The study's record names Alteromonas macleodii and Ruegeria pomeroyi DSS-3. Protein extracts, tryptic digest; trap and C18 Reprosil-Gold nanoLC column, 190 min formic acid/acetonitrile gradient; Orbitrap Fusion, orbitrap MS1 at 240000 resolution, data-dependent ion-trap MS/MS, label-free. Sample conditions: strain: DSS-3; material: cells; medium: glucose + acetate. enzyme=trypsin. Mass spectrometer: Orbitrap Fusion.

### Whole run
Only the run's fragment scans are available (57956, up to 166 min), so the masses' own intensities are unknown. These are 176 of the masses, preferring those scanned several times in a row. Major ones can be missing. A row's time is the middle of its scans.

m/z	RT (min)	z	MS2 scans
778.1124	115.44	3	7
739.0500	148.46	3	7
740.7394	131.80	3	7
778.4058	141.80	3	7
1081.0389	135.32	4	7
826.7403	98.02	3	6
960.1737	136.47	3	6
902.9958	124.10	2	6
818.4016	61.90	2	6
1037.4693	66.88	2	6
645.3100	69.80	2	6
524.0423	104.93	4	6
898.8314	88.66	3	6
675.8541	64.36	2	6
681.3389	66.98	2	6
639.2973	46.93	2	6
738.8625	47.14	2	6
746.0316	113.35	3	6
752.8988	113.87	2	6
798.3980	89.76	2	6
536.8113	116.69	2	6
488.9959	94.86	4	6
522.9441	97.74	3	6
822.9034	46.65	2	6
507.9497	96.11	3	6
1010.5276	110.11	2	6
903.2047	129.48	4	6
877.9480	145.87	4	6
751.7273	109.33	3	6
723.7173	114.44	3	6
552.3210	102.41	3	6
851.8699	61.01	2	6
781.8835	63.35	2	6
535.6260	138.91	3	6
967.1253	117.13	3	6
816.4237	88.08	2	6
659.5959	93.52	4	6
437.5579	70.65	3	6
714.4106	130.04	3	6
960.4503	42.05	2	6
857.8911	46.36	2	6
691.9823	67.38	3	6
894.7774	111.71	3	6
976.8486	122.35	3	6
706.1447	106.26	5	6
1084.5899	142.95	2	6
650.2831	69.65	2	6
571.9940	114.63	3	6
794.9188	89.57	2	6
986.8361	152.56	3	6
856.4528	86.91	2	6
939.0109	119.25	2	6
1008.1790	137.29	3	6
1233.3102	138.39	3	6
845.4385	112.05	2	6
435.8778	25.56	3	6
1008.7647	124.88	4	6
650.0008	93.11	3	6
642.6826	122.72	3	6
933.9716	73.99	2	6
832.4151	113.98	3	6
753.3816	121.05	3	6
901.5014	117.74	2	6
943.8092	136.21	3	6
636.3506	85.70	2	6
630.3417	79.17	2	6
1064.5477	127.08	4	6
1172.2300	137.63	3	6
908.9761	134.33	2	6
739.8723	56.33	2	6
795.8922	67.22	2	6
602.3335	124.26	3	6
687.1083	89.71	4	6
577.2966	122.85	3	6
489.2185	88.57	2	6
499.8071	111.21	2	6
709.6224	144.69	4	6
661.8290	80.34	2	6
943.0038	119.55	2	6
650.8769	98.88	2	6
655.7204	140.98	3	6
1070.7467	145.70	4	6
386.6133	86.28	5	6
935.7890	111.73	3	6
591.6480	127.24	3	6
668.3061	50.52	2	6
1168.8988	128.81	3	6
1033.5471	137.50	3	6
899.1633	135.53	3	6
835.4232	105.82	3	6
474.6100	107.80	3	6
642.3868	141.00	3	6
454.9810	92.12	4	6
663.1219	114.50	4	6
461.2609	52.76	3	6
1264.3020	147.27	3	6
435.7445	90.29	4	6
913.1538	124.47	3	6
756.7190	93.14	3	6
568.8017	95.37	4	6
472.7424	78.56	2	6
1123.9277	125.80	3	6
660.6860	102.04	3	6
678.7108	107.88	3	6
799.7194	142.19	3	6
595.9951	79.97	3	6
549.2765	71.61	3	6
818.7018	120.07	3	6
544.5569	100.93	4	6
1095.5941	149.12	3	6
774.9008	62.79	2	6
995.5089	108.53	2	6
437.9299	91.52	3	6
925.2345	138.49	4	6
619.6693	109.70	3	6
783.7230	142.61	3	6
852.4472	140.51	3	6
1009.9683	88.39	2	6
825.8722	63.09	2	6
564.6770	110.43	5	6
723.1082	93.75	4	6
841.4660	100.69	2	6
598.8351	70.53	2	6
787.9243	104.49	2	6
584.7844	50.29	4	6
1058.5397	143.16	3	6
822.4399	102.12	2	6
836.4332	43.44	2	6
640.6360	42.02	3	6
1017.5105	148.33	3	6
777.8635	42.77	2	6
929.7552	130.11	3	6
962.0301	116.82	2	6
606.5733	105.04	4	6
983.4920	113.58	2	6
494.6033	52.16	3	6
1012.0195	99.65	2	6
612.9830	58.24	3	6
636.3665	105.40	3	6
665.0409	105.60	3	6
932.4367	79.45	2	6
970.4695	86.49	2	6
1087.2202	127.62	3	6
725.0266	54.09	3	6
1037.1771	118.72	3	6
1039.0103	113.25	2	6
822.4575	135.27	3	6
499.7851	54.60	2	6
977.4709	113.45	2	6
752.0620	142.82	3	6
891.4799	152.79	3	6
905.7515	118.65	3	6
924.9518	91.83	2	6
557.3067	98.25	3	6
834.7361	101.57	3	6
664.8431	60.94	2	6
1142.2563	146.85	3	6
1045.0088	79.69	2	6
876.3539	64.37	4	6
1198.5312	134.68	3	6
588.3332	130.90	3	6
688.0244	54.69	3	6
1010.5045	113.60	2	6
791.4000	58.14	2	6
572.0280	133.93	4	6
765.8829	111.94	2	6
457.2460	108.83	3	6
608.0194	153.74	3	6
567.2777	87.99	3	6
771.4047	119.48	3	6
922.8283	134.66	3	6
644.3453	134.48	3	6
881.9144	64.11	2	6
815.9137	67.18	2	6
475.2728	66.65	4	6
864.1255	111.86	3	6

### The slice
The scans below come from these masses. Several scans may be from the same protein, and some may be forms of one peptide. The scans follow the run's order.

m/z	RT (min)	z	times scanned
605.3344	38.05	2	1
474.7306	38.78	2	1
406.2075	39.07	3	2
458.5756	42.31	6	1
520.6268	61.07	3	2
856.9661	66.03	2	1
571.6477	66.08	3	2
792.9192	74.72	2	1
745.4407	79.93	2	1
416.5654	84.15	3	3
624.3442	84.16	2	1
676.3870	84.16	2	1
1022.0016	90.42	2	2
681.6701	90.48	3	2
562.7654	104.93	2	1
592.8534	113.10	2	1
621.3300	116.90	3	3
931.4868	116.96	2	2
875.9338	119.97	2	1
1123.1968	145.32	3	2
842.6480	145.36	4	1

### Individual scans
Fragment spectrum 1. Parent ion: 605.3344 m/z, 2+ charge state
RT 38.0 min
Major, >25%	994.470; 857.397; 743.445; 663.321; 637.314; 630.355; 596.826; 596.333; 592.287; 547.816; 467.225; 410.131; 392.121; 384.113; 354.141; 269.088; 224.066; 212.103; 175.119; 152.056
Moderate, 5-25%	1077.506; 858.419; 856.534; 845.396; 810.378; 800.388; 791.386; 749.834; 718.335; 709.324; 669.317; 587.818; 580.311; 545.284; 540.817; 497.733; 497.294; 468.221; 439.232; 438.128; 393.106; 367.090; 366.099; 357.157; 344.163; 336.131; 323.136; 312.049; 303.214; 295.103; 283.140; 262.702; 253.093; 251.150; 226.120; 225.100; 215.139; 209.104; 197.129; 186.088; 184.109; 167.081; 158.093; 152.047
Assignment: TDHLIPTEKR, 99%
Fragment matches: 175.119 [y1], 630.355 [y5], 743.445 [y6], 596.826 [parent-NH3++], 354.141 [b3], 467.225 [b4], 596.333 [parent-H2O++], 856.534 [y7], 497.294 [y8++], 303.214 [y2], 439.232 [a4], 158.093 [y1-NH3], 580.311 [b5], 336.131 [b3-H2O]

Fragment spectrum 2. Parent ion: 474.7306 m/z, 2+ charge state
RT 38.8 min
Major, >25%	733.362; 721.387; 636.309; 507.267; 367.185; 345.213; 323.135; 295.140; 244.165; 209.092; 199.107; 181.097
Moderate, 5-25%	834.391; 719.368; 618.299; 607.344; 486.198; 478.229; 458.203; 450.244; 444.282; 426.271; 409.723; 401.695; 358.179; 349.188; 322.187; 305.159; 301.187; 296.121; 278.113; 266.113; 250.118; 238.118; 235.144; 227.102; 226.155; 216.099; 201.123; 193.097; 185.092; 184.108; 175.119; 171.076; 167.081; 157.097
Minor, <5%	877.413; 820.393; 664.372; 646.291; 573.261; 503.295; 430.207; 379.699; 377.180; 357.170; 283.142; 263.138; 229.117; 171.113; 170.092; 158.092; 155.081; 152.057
Assignment: AGSPEGGAFR, 99%
Fragment matches: 507.267 [y5], 367.185 [y7++], 636.309 [y6], 733.362 [y7], 295.140 [b4-H2O], 175.119 [y1], 401.695 [y8-H2O++], 450.244 [y4], 618.299 [y6-H2O], 216.099 [b3], 358.179 [y7-H2O++], 305.159 [y2-NH3], 322.187 [y2], 158.092 [y1-NH3], 877.413 [y9], 820.393 [y8], 430.207 [y9-H2O++]
Probable second peptide in the scan: EPGGYVTPK (2+), giving 227.102 [b2], 244.165 [y2], 345.213 [y3], 444.282 [y4], 607.344 [y5], 721.387 [y7]

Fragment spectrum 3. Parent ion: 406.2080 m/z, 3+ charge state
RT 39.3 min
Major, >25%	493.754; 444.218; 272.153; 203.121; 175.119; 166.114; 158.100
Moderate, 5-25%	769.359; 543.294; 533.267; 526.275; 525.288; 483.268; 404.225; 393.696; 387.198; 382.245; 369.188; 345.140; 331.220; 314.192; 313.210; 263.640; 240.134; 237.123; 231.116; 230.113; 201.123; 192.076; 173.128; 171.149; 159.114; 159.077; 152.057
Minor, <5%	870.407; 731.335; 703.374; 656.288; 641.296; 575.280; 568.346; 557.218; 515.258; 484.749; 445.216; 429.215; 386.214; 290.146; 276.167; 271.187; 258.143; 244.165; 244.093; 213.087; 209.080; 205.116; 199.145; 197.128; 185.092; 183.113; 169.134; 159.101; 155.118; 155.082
Assignment: MVVTGADPDRR, 99%
Fragment matches: 272.153 [y4++], 203.121 [a2], 175.119 [y1], 493.754 [y9++], 444.218 [y8++], 166.114 [y2++], 543.294 [y4], 331.220 [y2], 231.116 [b2], 345.140 [int. TGAD], 526.275 [y4-NH3], 173.128 [int. VT-CO], 525.288 [y4-H2O], 393.696 [y7++], 171.149 [int. VV-CO], 201.123 [int. VT], 159.077 [int. TG], 314.192 [y2-NH3], 263.640 [y4-NH3++], 769.359 [y7-NH3], 313.210 [y2-H2O], 369.188 [int. PDR], 240.134 [int. VTG-H2O], 230.113 [int. TGA], 213.087 [int. DP], 870.407 [y8-NH3], 429.215 [y3-NH3], 641.296 [y5-NH3], 183.113 [int. VT-H2O], 244.093 [int. GAD], 199.145 [int. VV], 258.143 [int. VTG], 185.092 [int. DP-CO], 484.749 [y9-H2O++]
Probable second peptide in the scan: SVKPVGIEQTR (3+), giving 276.167 [y2], 404.225 [y3], 533.267 [y4], 568.346 [b6], 703.374 [y6]

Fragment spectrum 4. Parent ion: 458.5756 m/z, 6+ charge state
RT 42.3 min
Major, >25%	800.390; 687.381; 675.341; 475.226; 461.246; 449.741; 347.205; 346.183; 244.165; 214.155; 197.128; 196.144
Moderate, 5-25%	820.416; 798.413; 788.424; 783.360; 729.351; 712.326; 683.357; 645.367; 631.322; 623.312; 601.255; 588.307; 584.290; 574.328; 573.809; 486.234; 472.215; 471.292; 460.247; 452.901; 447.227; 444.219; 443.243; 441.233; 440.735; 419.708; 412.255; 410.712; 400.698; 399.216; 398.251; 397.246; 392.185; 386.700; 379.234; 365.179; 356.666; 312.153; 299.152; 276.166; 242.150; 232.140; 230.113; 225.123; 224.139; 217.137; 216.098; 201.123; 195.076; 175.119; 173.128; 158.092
Assignment: unknown
Some peaks fit a peptide that may have been co-isolated: KDRVDDALNATR (3+), giving 175.119 [y1], 276.166 [y2], 347.205 [y3], 461.246 [y4], 574.328 [y5], 645.367 [y6], 729.351 [b6], 800.390 [b7]

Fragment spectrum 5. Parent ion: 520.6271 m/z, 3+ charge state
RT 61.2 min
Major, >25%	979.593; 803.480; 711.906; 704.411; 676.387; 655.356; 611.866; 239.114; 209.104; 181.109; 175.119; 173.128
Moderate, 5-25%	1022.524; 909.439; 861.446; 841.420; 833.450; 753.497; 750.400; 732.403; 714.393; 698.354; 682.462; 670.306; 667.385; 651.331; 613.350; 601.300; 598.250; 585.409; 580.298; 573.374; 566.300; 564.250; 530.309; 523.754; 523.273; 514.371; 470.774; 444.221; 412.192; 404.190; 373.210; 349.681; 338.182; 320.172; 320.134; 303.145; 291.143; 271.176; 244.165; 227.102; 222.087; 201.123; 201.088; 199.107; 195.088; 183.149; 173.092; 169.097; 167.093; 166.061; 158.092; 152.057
Assignment: HAESRPEAPALILR, 99%
Fragment matches: 711.906 [y13++], 175.119 [y1], 676.387 [y12++], 209.104 [b2], 611.866 [y11++], 979.593 [y9], 181.109 [a2], 682.462 [y6], 580.298 [b11++], 753.497 [y7], 523.754 [b10++], 158.092 [y1-NH3], 271.176 [y2-NH3], 291.143 [b5++], 320.134 [b3-H2O], 444.221 [int. AESR], 227.102 [int. PE], 201.088 [int. AE], 169.097 [int. AP], 585.409 [y5], 199.107 [int. PE-CO], 564.250 [b5-NH3], 404.190 [b7++], 667.385 [y12-H2O++], 173.092 [int. AE-CO], 514.371 [y4]
Probable second peptide in the scan: YRPLTTEPPMPEK (3+), giving 320.172 [b2], 373.210 [y3], 530.309 [b4], 601.300 [y5], 698.354 [y6], 732.403 [b6], 861.446 [b7]

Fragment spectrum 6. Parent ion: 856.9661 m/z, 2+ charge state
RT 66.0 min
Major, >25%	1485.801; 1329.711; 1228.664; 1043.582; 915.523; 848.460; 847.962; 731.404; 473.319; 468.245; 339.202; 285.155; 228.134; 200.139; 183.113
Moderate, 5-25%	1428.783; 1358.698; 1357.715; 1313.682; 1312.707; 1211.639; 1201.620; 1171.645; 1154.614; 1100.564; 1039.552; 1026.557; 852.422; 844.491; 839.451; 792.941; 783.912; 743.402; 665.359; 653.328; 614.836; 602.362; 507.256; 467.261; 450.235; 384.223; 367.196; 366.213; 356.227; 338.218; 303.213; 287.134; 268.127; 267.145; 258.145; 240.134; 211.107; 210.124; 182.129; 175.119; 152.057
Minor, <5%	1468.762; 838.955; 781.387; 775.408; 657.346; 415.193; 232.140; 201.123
Assignment: QVGVTGQQAIEEGLRK, 99%
Fragment matches: 848.460 [parent-NH3++], 1329.711 [y12], 847.962 [parent-H2O++], 1228.664 [y11], 1485.801 [y14], 200.139 [a2], 915.523 [y8], 731.404 [y6], 1043.582 [y9], 228.134 [b2], 285.155 [b3], 468.245 [b5-NH3], 183.113 [int. VT-H2O], 473.319 [y4], 844.491 [y7], 602.362 [y5], 743.402 [y14++], 665.359 [y12++], 1171.645 [y10], 267.145 [b3-H2O], 367.196 [b4-NH3], 210.124 [b2-H2O], 258.145 [int. GVT], 366.213 [b4-H2O], 783.912 [b15++], 852.422 [b9-NH3], 211.107 [b2-NH3], 384.223 [b4], 303.213 [y2], 287.134 [int. TGQ], 1026.557 [y9-NH3], 1428.783 [y13], 356.227 [a4], 614.836 [y11++], 792.941 [y15++], 240.134 [int. GVT-H2O], 268.127 [b3-NH3], 1154.614 [y10-NH3], 467.261 [b5-H2O], 1211.639 [y11-NH3], 653.328 [b7-NH3], 201.123 [int. VT], 1468.762 [y14-NH3], 415.193 [int. TGQQ], 775.408 [b15-NH3++], 781.387 [b8-NH3]

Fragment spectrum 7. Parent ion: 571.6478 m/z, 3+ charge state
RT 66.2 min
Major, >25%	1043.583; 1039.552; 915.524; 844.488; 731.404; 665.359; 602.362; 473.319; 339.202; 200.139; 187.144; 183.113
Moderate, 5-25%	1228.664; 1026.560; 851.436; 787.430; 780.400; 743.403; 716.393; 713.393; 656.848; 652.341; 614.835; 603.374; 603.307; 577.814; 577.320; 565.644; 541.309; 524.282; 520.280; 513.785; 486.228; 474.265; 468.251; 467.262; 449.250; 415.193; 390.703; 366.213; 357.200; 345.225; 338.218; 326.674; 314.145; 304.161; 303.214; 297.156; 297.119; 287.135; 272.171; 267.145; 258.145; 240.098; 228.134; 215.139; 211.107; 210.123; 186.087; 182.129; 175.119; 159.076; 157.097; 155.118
Same neutral mass as scan 6, in a different charge state and at about the same time. Shared peaks include scan 6's y6, y7, y8, y9, y11, y11++, y12++ and y14++.
Assignment: QVGVTGQQAIEEGLRK, 99%
Fragment matches: 731.404 [y6], 844.488 [y7], 200.139 [a2], 915.524 [y8], 602.362 [y5], 665.359 [y12++], 473.319 [y4], 1043.583 [y9], 652.341 [b7-H2O], 287.135 [int. TGQ], 614.835 [y11++], 186.087 [int. GQ], 780.400 [b8-H2O], 851.436 [b9-H2O], 228.134 [b2], 743.403 [y14++], 211.107 [b2-NH3], 1026.560 [y9-NH3], 467.262 [b5-H2O], 713.393 [y6-H2O], 513.785 [y9-NH3++], 577.814 [y10-NH3++], 210.123 [b2-H2O], 258.145 [int. GVT], 415.193 [int. TGQQ], 524.282 [b6-H2O], 656.848 [y12-NH3++], 157.097 [int. VG], 159.076 [int. TG], 565.644 [parent-H2O+++], 1228.664 [y11], 357.200 [y6-H2O++], 314.145 [int. GQQ], 303.214 [y2], 267.145 [b3-H2O], 577.320 [y10-H2O++]

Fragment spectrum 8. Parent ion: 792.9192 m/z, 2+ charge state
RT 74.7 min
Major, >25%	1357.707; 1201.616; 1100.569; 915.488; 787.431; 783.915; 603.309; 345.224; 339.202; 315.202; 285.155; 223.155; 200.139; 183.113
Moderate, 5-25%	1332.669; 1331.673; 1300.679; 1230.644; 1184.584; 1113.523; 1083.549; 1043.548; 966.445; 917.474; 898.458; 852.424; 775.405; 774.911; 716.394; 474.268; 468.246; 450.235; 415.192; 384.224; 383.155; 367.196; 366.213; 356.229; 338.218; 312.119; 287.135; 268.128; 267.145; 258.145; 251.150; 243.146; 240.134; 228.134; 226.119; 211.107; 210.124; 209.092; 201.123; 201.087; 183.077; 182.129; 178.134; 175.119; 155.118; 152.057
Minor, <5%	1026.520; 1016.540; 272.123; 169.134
Compared with scan 6, the neutral mass is about 128.09 Da lighter. The peaks in common include that scan's b2, b3 and b4. Moved by the same mass: that scan's y2 to 175.119 (y1 here), y4 to 345.224 (y3 here), y5 to 474.268 (y4 here), y6 to 603.309 (y5 here), y7 to 716.394 (y6 here).
Assignment: QVGVTGQQAIEEGLR, 99%
Fragment matches: 1201.616 [y11], 1357.707 [y13], 1100.569 [y10], 200.139 [a2], 783.915 [parent-H2O++], 787.431 [y7], 183.113 [int. VT-H2O], 603.309 [y5], 915.488 [y8], 345.224 [y3], 285.155 [b3], 228.134 [b2], 716.394 [y6], 474.268 [y4], 468.246 [b5-NH3], 175.119 [y1], 366.213 [b4-H2O], 267.145 [b3-H2O], 258.145 [int. GVT], 1043.548 [y9], 210.124 [b2-H2O], 367.196 [b4-NH3], 211.107 [b2-NH3], 1184.584 [y11-NH3], 898.458 [y8-NH3], 287.135 [int. TGQ], 1300.679 [y12], 240.134 [int. GVT-H2O], 384.224 [b4], 1083.549 [y10-NH3], 268.128 [b3-NH3], 201.123 [int. VT], 415.192 [int. TGQQ], 852.424 [b9-NH3], 1026.520 [y9-NH3]
Probable second peptide in the scan: NKIDVVMGEATIPAK (2+), giving 243.146 [b2], 315.202 [y3], 356.229 [b3], 917.474 [y9], 1016.540 [y10], 1230.644 [y12]

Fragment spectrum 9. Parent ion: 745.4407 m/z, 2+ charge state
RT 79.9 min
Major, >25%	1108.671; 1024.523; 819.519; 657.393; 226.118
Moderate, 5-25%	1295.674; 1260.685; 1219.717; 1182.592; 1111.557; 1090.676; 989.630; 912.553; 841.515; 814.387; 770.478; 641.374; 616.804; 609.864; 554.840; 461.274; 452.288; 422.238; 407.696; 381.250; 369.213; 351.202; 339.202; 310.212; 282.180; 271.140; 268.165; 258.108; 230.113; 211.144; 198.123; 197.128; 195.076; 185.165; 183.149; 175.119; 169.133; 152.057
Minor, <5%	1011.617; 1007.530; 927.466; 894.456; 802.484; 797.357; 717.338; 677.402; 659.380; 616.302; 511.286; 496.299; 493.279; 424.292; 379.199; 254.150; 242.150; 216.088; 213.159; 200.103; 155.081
Assignment: GVPQPVAALPVATAAK, 99%
Fragment matches: 1108.671 [y12], 657.393 [y7], 912.553 [y10], 339.202 [int. PVAA], 268.165 [int. PVA], 841.515 [y9], 282.180 [int. ALP], 554.840 [y12++], 452.288 [int. PVAAL], 369.213 [int. PVAT], 770.478 [y8], 422.238 [int. VPQP], 461.274 [y5], 609.864 [y13-H2O++], 254.150 [b3], 1011.617 [y11], 242.150 [int. VAA], 511.286 [int. PVATAA], 493.279 [int. PQPVA]
Probable second peptide in the scan: VPLASPLPPVC[Carbamidomethyl]ADR (2+), giving 175.119 [y1], 197.128 [b2], 310.212 [b3], 381.250 [b4], 717.338 [y6], 814.387 [y7], 927.466 [y8], 1024.523 [y9], 1111.557 [y10], 1182.592 [y11], 1295.674 [y12]

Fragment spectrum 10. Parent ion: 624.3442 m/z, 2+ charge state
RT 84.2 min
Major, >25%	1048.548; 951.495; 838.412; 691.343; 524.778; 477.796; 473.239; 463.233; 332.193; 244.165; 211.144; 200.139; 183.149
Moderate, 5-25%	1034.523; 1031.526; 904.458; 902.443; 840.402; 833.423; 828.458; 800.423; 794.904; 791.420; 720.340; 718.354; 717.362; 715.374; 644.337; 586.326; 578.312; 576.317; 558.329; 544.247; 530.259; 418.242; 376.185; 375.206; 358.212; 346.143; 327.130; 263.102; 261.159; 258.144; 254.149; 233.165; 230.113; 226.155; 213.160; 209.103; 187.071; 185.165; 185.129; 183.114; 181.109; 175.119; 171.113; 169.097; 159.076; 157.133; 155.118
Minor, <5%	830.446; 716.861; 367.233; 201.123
Assignment: AKPLFDIMGQK, 99%
Fragment matches: 1048.548 [y9], 838.412 [y7], 473.239 [int. PLFD], 951.495 [y8], 463.233 [y4], 200.139 [b2], 524.778 [y9++], 691.343 [y6], 332.193 [y3], 576.317 [y5], 586.326 [int. PLFDI], 376.185 [int. LFD], 717.362 [int. PLFDIM], 183.114 [b2-NH3], 358.212 [int. PLF], 1031.526 [y9-NH3], 258.144 [y2-NH3]
Probable second peptide in the scan: FLADPDHTDRLDHMLAPETAAR (4+), giving 175.119 [y1], 261.159 [b2], 418.242 [y4], 644.337 [y6], 715.374 [y7], 828.458 [y8]

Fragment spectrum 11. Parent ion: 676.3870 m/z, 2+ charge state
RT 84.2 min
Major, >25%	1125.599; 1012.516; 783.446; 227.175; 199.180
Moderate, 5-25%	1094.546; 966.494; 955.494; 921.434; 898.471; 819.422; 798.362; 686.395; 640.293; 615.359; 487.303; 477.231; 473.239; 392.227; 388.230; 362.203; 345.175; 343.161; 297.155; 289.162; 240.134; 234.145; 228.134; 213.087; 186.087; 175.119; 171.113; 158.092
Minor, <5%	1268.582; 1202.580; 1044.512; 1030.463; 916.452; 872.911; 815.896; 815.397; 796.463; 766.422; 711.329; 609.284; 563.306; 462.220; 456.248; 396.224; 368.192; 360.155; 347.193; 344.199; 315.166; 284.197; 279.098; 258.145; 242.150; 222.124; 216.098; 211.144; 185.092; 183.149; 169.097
Assignment: LLLGGDPAQVVNR, 99%
Fragment matches: 783.446 [y7], 199.180 [a2], 227.175 [b2], 1012.516 [y10], 1125.599 [y11], 158.092 [y1-NH3], 343.161 [int. LGGD], 392.227 [y7++], 388.230 [y3], 955.494 [y9], 297.155 [int. PAQ], 487.303 [y4], 213.087 [int. DP], 175.119 [y1], 171.113 [int. LG], 686.395 [y6], 615.359 [y5], 228.134 [int. QV], 289.162 [y2], 898.471 [y8], 766.422 [y7-NH3], 396.224 [int. PAQV], 185.092 [int. DP-CO], 169.097 [int. PA], 563.306 [y11++], 284.197 [int. LLG]

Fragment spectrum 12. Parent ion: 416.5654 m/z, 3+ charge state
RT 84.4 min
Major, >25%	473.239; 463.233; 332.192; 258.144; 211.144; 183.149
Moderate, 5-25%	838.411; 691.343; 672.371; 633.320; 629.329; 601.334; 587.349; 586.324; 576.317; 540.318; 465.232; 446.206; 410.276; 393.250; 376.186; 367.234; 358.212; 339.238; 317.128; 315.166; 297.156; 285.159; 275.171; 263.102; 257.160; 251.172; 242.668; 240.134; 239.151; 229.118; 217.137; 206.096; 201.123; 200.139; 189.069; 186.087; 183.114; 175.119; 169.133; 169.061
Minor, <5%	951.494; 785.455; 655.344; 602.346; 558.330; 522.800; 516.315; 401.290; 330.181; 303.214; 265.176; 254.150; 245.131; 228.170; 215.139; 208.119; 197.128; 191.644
Same neutral mass as scan 10, at another charge and at about the same time. The peaks in common include scan 10's b2, y3, y4, y5, y6, y7 and y8.
Assignment: AKPLFDIMGQK, 99%
Fragment matches: 463.233 [y4], 473.239 [int. PLFD], 332.192 [y3], 183.149 [int. PL-CO], 211.144 [int. PL], 258.144 [y2-NH3], 672.371 [b6], 201.123 [int. DI-CO], 576.317 [y5], 691.343 [y6], 358.212 [int. PLF], 315.166 [y3-NH3], 317.128 [int. MGQ], 257.160 [y2-H2O], 200.139 [b2], 186.087 [int. GQ], 393.250 [b4-NH3], 376.186 [int. LFD], 275.171 [y2], 229.118 [int. DI], 838.411 [y7], 217.137 [int. IM-CO], 446.206 [y4-NH3], 263.102 [int. FD], 410.276 [b4], 586.324 [int. PLFDI], 189.069 [int. MG], 540.318 [b5-NH3], 183.114 [b2-NH3], 339.238 [int. KPL], 197.128 [b4-NH3++], 655.344 [b6-NH3], 245.131 [int. IM], 951.494 [y8], 785.455 [b7]

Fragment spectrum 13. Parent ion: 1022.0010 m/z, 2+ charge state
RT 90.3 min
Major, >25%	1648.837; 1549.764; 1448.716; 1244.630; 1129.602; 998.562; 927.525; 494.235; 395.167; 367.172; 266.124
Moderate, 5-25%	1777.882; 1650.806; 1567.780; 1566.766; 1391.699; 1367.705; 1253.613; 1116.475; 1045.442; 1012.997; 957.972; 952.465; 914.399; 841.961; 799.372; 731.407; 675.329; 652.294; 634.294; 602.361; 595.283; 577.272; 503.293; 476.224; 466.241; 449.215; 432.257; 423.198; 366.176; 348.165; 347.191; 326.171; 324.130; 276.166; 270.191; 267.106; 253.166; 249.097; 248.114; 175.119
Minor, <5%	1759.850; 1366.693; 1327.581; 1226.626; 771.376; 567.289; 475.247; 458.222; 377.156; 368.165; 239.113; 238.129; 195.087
Assignment: AGHEVTGFDMAPVEVAGVTR, 99%
Fragment matches: 395.167 [b4], 1549.764 [y15], 266.124 [b3], 1448.716 [y14], 494.235 [b5], 927.525 [y9], 1129.602 [y11], 1648.837 [y16], 1244.630 [y12], 998.562 [y10], 367.172 [a4], 1777.882 [y17], 1391.699 [y13], 595.283 [b6], 466.241 [a5], 267.106 [int. HE], 248.114 [b3-H2O], 1116.475 [b11], 602.361 [y6], 503.293 [y5], 577.272 [b6-H2O], 914.399 [b9], 175.119 [y1], 799.372 [b8], 957.972 [y18++], 1045.442 [b10], 348.165 [int. HEV-H2O], 1012.997 [parent-H2O++], 324.130 [int. GHE], 432.257 [y4], 366.176 [int. HEV], 731.407 [y7], 249.097 [int. HE-H2O], 634.294 [b7-H2O], 476.224 [b5-H2O], 276.166 [y2], 326.171 [int. PVE], 423.198 [int. GHEV], 239.113 [int. HE-CO], 377.156 [b4-H2O], 567.289 [a6], 238.129 [a3], 771.376 [a8], 1226.626 [y12-H2O], 195.087 [int. GH]
Probable second peptide in the scan: LRPPGQMGDMAVIAEQAEK (2+), giving 270.191 [b2], 347.191 [y3], 675.329 [y6], 952.465 [b9], 1253.613 [b12], 1366.693 [b13], 1566.766 [b15]

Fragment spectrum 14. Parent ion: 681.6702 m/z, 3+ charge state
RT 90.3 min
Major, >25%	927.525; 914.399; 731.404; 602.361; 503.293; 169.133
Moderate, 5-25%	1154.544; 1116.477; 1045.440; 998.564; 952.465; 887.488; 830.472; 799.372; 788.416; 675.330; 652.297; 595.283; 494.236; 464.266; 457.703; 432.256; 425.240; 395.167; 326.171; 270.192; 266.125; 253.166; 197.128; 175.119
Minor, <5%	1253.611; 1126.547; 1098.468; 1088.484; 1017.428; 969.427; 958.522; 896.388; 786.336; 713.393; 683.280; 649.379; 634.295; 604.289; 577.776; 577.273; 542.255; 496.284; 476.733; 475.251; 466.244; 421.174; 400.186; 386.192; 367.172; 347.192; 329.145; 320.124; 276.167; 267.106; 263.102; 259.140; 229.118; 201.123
Same neutral mass as scan 13, at another charge and at about the same time. Shared peaks include that scan's y1, y2, y4, y5, y6, y7, y9 and y10.
Assignment: AGHEVTGFDMAPVEVAGVTR, 99%
Fragment matches: 927.525 [y9], 731.404 [y7], 914.399 [b9], 169.133 [int. PV-CO], 503.293 [y5], 602.361 [y6], 432.256 [y4], 326.171 [int. PVE], 830.472 [y8], 197.128 [int. PV], 464.266 [y9++], 1116.477 [b11], 494.236 [b5], 395.167 [b4], 457.703 [b9++], 1045.440 [b10], 595.283 [b6], 266.125 [b3], 799.372 [b8], 175.119 [y1], 998.564 [y10], 425.240 [int. PVEV], 259.140 [y2-NH3], 276.167 [y2], 421.174 [int. TGFD], 577.273 [b6-H2O], 320.124 [int. GFD], 713.393 [y7-H2O], 229.118 [int. EV], 367.172 [a4], 1098.468 [b11-H2O], 634.295 [b7-H2O], 896.388 [b9-H2O], 201.123 [int. VT], 263.102 [int. FD], 1088.484 [a11], 400.186 [b8++], 267.106 [int. HE]
Probable second peptide in the scan: LRPPGQMGDMAVIAEQAEK (3+), giving 270.192 [b2], 347.192 [y3], 475.251 [y4], 604.289 [y5], 649.379 [b6], 675.330 [y6], 788.416 [y7], 887.488 [y8], 952.465 [b9], 958.522 [y9], 1154.544 [b11], 1253.611 [b12]

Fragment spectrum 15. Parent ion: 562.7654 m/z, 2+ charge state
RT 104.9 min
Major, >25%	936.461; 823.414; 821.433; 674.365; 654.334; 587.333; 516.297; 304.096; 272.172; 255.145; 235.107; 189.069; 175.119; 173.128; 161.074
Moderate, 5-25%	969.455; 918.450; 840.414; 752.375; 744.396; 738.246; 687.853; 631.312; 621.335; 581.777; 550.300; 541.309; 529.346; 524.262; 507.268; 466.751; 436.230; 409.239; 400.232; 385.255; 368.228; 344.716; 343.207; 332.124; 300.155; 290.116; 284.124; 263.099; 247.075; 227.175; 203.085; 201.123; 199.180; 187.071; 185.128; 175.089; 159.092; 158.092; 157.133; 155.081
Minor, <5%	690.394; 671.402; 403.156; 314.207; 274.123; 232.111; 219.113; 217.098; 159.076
Assignment: GMDFSAMLPR, 99%
Fragment matches: 674.365 [y6], 936.461 [y8], 161.074 [a2], 587.333 [y5], 175.119 [y1], 821.433 [y7], 304.096 [b3], 272.172 [y2], 189.069 [b2], 255.145 [y2-NH3], 235.107 [int. FS], 516.297 [y4], 385.255 [y3], 158.092 [y1-NH3], 247.075 [int. MD], 290.116 [int. SAM], 203.085 [int. AM], 368.228 [y3-NH3], 918.450 [y8-H2O], 175.089 [int. AM-CO], 217.098 [int. FS-H2O], 159.076 [int. SA]
Probable second peptide in the scan: ADIAMAFLDR (2+), giving 187.071 [b2], 300.155 [b3], 550.300 [y4], 621.335 [y5], 752.375 [y6], 823.414 [y7]

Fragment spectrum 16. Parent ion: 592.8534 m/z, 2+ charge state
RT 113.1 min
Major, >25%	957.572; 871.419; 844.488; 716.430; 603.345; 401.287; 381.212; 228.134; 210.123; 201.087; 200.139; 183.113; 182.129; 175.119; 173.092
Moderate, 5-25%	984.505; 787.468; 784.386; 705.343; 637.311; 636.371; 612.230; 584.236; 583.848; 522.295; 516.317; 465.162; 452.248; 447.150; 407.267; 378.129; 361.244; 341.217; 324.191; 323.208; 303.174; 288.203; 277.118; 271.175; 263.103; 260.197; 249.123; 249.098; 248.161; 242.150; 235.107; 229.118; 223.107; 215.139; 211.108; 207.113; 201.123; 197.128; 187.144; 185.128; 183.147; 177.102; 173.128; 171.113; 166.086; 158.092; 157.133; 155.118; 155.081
Assignment: QVLGALSDILR, 99%
Fragment matches: 957.572 [y9], 844.488 [y8], 200.139 [a2], 183.113 [int. LS-H2O], 603.345 [y5], 716.430 [y6], 175.119 [y1], 210.123 [b2-H2O], 228.134 [b2], 401.287 [y3], 381.212 [b4-NH3], 583.848 [parent-H2O++], 324.191 [b3-NH3], 787.468 [y7], 173.128 [int. LS-CO], 201.123 [int. LS], 157.133 [int. AL-CO], 242.150 [int. LGA], 171.113 [int. LG], 323.208 [b3-H2O], 516.317 [y4], 185.128 [int. AL], 341.217 [b3], 452.248 [b5-NH3], 271.175 [y2-NH3], 211.108 [b2-NH3], 288.203 [y2], 158.092 [y1-NH3], 229.118 [int. DI]

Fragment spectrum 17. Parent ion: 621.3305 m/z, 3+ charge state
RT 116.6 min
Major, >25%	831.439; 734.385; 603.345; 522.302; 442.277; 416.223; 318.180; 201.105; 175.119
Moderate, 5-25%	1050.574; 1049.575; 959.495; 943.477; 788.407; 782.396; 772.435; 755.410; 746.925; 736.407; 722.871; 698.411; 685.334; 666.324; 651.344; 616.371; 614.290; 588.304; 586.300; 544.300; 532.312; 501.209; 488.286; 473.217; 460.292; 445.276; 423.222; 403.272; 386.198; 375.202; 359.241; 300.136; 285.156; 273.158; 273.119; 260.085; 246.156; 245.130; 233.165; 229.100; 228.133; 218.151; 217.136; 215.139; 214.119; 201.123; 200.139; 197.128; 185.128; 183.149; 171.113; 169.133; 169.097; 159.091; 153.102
Assignment: IGFIGLGNMGAPMASNLAK, 90%
Fragment matches: 831.439 [y8], 416.223 [y8++], 603.345 [y6], 734.385 [y7], 318.180 [b3], 201.105 [int. PM-CO], 153.102 [b2-H2O], 755.410 [b8-NH3], 532.312 [y5], 229.100 [int. PM], 171.113 [b2], 488.286 [b5], 772.435 [b8], 959.495 [y10], 169.097 [int. AP], 218.151 [y2], 375.202 [int. GFIG], 300.136 [int. APM], 201.123 [y2-NH3], 200.139 [y2-H2O], 460.292 [a5], 501.209 [int. PMASN], 228.133 [int. NL], 445.276 [y4], 285.156 [int. LGN], 185.128 [int. LA], 273.119 [int. ASN], 943.477 [b10-NH3]

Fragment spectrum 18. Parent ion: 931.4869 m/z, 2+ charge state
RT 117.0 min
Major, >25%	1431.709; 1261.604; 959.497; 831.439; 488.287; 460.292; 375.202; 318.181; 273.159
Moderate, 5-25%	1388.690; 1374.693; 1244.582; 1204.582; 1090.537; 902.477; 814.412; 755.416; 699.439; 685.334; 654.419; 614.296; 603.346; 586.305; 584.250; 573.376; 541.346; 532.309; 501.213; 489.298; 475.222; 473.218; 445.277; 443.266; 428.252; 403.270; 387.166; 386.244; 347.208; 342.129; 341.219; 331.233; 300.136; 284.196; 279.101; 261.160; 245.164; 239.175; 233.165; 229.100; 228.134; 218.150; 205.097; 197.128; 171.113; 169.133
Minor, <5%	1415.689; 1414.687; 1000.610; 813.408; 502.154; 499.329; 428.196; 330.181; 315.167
Same neutral mass as scan 17, in a different charge state and at about the same time. The peaks in common include scan 17's b3, b5, y2, y4, y5, y6, y8 and y10.
Assignment: IGFIGLGNMGAPMASNLAK, 99%
Fragment matches: 831.439 [y8], 318.181 [b3], 959.497 [y10], 1261.604 [y13], 375.202 [int. GFIG], 1431.709 [y15], 460.292 [a5], 488.287 [b5], 532.309 [y5], 1090.537 [y11], 603.346 [y6], 171.113 [b2], 902.477 [y9], 218.150 [y2], 233.165 [int. FI-CO], 614.296 [int. PMASNL], 1204.582 [y12], 1374.693 [y14], 445.277 [y4], 300.136 [int. APM], 814.412 [y8-NH3], 228.134 [int. NL], 331.233 [y3], 341.219 [int. IGLG], 501.213 [int. PMASN], 284.196 [int. IGL], 205.097 [int. GF], 1244.582 [y13-NH3], 229.100 [int. PM], 261.160 [int. FI], 428.252 [y4-NH3], 755.416 [b8-NH3], 1415.689 [y15-NH3 isotope], 315.167 [int. SNL], 1414.687 [y15-NH3]

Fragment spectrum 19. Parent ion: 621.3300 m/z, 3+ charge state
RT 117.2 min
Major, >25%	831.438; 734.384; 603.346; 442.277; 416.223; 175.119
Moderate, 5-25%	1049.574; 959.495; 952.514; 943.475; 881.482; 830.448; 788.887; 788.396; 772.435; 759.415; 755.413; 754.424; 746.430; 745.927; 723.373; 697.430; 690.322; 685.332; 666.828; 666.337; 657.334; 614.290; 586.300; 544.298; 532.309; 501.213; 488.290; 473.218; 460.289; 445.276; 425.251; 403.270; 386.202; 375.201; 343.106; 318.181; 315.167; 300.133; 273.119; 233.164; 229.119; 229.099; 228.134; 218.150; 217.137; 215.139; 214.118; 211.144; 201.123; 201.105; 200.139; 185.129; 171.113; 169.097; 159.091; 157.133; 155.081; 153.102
The same precursor as scan 17. Shared peaks include scan 17's y2, y4, y5, y6, y7, y8, y8++ and y10.
Assignment: IGFIGLGNMGAPMASNLAK, 90%
Fragment matches: 831.438 [y8], 416.223 [y8++], 603.346 [y6], 734.384 [y7], 201.105 [int. PM-CO], 153.102 [b2-H2O], 318.181 [b3], 169.097 [int. AP], 229.099 [int. PM], 171.113 [b2], 755.413 [b8-NH3], 532.309 [y5], 959.495 [y10], 772.435 [b8], 218.150 [y2], 488.290 [b5], 200.139 [y2-H2O], 228.134 [int. NL], 201.123 [y2-NH3], 375.201 [int. GFIG], 386.202 [int. ASNL], 460.289 [a5], 501.213 [int. PMASN], 185.129 [int. LA], 445.276 [y4], 157.133 [int. LA-CO], 315.167 [int. SNL], 273.119 [int. ASN], 754.424 [b8-H2O], 943.475 [b10-NH3]

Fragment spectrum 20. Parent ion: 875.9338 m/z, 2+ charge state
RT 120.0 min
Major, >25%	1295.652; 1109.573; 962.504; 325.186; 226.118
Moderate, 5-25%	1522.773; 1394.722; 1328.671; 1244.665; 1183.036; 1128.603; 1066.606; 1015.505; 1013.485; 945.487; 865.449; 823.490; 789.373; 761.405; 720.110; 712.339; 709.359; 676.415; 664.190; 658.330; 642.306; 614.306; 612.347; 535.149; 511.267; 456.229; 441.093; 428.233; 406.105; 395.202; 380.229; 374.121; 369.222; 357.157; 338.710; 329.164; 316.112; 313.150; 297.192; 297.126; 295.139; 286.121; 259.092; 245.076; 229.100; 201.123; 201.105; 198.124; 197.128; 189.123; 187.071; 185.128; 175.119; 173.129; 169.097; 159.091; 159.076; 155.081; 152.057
Assignment: MPGAVWFPGVTTNFAR, 90%
Fragment matches: 962.504 [y9], 1295.652 [y11], 226.118 [int. PGA], 1109.573 [y10], 325.186 [int. PGAV], 357.157 [b4], 1394.722 [y12], 456.229 [b5], 175.119 [y1], 428.233 [a5], 286.121 [b3], 229.100 [b2], 329.164 [a4], 155.081 [int. PG], 201.105 [a2], 511.267 [int. PGAVW], 658.330 [int. PGAVWF], 642.306 [b6], 945.487 [y9-NH3], 1522.773 [y14], 709.359 [y6], 201.123 [int. VT], 173.129 [int. VT-CO], 614.306 [a6], 789.373 [b7], 159.091 [immonium W], 865.449 [y8]

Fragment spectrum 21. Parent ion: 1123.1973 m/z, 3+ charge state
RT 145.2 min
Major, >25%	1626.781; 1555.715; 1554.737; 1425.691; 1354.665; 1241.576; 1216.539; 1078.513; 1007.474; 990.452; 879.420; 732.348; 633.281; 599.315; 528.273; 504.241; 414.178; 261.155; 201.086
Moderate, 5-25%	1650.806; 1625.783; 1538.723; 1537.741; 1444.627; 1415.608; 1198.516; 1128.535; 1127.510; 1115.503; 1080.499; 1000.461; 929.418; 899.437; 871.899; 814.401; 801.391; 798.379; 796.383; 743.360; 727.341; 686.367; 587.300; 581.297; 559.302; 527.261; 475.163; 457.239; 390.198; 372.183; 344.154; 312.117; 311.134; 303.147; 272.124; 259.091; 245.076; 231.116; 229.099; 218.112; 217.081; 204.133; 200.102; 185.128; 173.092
Assignment: LSQQAAGSADADTPMGQLAEALYAQFVENEGGK, 99%
Fragment matches: 1241.576 [y11], 1078.513 [y10], 633.281 [y6], 504.241 [y5], 879.420 [y8], 414.178 [int. PMGQ], 1354.665 [y12], 528.273 [b5], 732.348 [y7], 1007.474 [y9], 1425.691 [y13], 261.155 [y3], 1216.539 [b13], 990.452 [y9-NH3], 599.315 [b6], 201.086 [int. AE], 1554.737 [y14], 1626.781 [y15 isotope], 1115.503 [b12], 1198.516 [b13-H2O], 200.102 [int. QA], 1625.783 [y15], 272.124 [int. AEA], 390.198 [y4], 1000.461 [b11], 372.183 [y4-H2O], 743.360 [b8], 527.261 [int. PMGQL], 814.401 [b9], 173.092 [int. AE-CO], 581.297 [b6-H2O], 929.418 [b10], 457.239 [b4], 217.081 [int. DT], 796.383 [b9-H2O], 229.099 [int. PM], 204.133 [y2], 1444.627 [b15], 185.128 [int. LA], 344.154 [int. SQQ]

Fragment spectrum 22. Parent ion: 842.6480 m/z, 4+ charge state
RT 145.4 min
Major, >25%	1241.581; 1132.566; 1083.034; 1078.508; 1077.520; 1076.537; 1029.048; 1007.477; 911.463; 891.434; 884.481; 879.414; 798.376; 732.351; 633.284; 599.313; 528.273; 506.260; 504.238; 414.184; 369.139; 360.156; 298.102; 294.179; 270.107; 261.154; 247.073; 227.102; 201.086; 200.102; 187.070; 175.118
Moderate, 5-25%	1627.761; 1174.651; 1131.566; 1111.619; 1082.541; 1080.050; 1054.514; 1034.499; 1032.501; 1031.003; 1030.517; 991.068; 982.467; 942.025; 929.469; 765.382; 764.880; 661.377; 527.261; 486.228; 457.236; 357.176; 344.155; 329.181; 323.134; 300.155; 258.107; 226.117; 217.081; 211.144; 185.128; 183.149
The same neutral mass as scan 21, in a different charge state and at about the same time. Recurring here: that scan's y3, y5, y6, y7, y8, y9, y10 and y11.
Assignment: LSQQAAGSADADTPMGQLAEALYAQFVENEGGK, 90%
Fragment matches: 879.414 [y8], 633.284 [y6], 1078.508 [y10], 732.351 [y7], 1241.581 [y11], 504.238 [y5], 1007.477 [y9], 528.273 [b5], 261.154 [y3], 1076.537 [y20++], 599.313 [b6], 200.102 [int. AAG], 457.236 [b4], 527.261 [int. PMGQL], 258.107 [int. ADA], 329.181 [b3], 486.228 [y5-H2O], 344.155 [int. SQQ], 1627.761 [y32++], 982.467 [b11-H2O]

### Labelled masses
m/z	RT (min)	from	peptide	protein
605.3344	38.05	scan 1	TDHLIPTEKR	GfdT protein (Q5LTA8)
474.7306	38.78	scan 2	AGSPEGGAFR	Uncharacterized protein (Q5LSG6)
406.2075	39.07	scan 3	MVVTGADPDRR	GfdT protein (Q5LTA8)
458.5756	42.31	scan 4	unknown	-
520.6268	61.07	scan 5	HAESRPEAPALILR	Acetoacetyl-CoA synthase (Q5LS11)
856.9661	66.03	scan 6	QVGVTGQQAIEEGLRK	Uncharacterized protein (Q5LSG6)
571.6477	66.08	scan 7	QVGVTGQQAIEEGLRK	Uncharacterized protein (Q5LSG6)
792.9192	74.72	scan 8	QVGVTGQQAIEEGLR	Uncharacterized protein (Q5LSG6)
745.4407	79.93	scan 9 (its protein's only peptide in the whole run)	GVPQPVAALPVATAAK	Adenylate/guanylate cyclase (Q5LV01) (rests on one peptide)
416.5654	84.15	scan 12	AKPLFDIMGQK	mmsB-1
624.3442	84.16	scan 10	AKPLFDIMGQK	mmsB-1
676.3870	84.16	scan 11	LLLGGDPAQVVNR	Acetoacetyl-CoA synthase (Q5LS11)
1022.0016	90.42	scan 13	AGHEVTGFDMAPVEVAGVTR	mmsB-1
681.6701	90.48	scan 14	AGHEVTGFDMAPVEVAGVTR	mmsB-1
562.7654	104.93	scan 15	GMDFSAMLPR	mmsB-1
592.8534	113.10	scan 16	QVLGALSDILR	GfdT protein (Q5LTA8)
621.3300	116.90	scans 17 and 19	IGFIGLGNMGAPMASNLAK	mmsB-1
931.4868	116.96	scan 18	IGFIGLGNMGAPMASNLAK	mmsB-1
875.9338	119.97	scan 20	MPGAVWFPGVTTNFAR	Acetoacetyl-CoA synthase (Q5LS11)
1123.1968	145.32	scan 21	LSQQAAGSADADTPMGQLAEALYAQFVENEGGK	mmsB-1
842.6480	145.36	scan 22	LSQQAAGSADADTPMGQLAEALYAQFVENEGGK	mmsB-1

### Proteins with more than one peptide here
- Scans 1, 3 and 16: 3 peptides of GfdT protein (SPO1506, Q5LTA8). These scans cover residues 212-232 and 345-355 of its 389 residues.
- Scans 2, 6, 7 and 8: 3 peptides of Uncharacterized protein (SPO1802, Q5LSG6). These scans cover residues 23-48 of its 73 residues.
- Scans 5, 11 and 20: 3 peptides of Acetoacetyl-CoA synthase (SPO1959, Q5LS11). These scans cover residues 80-95, 100-113 and 621-633 of its 653 residues.
- Scans 10, 12, 13, 14, 15, 17, 18, 19, 21 and 22: 5 peptides of 3-hydroxyisobutyrate dehydrogenase (mmsB-1, Q5LRB6). These scans cover residues 3-41, 138-148 and 241-283 of its 290 residues.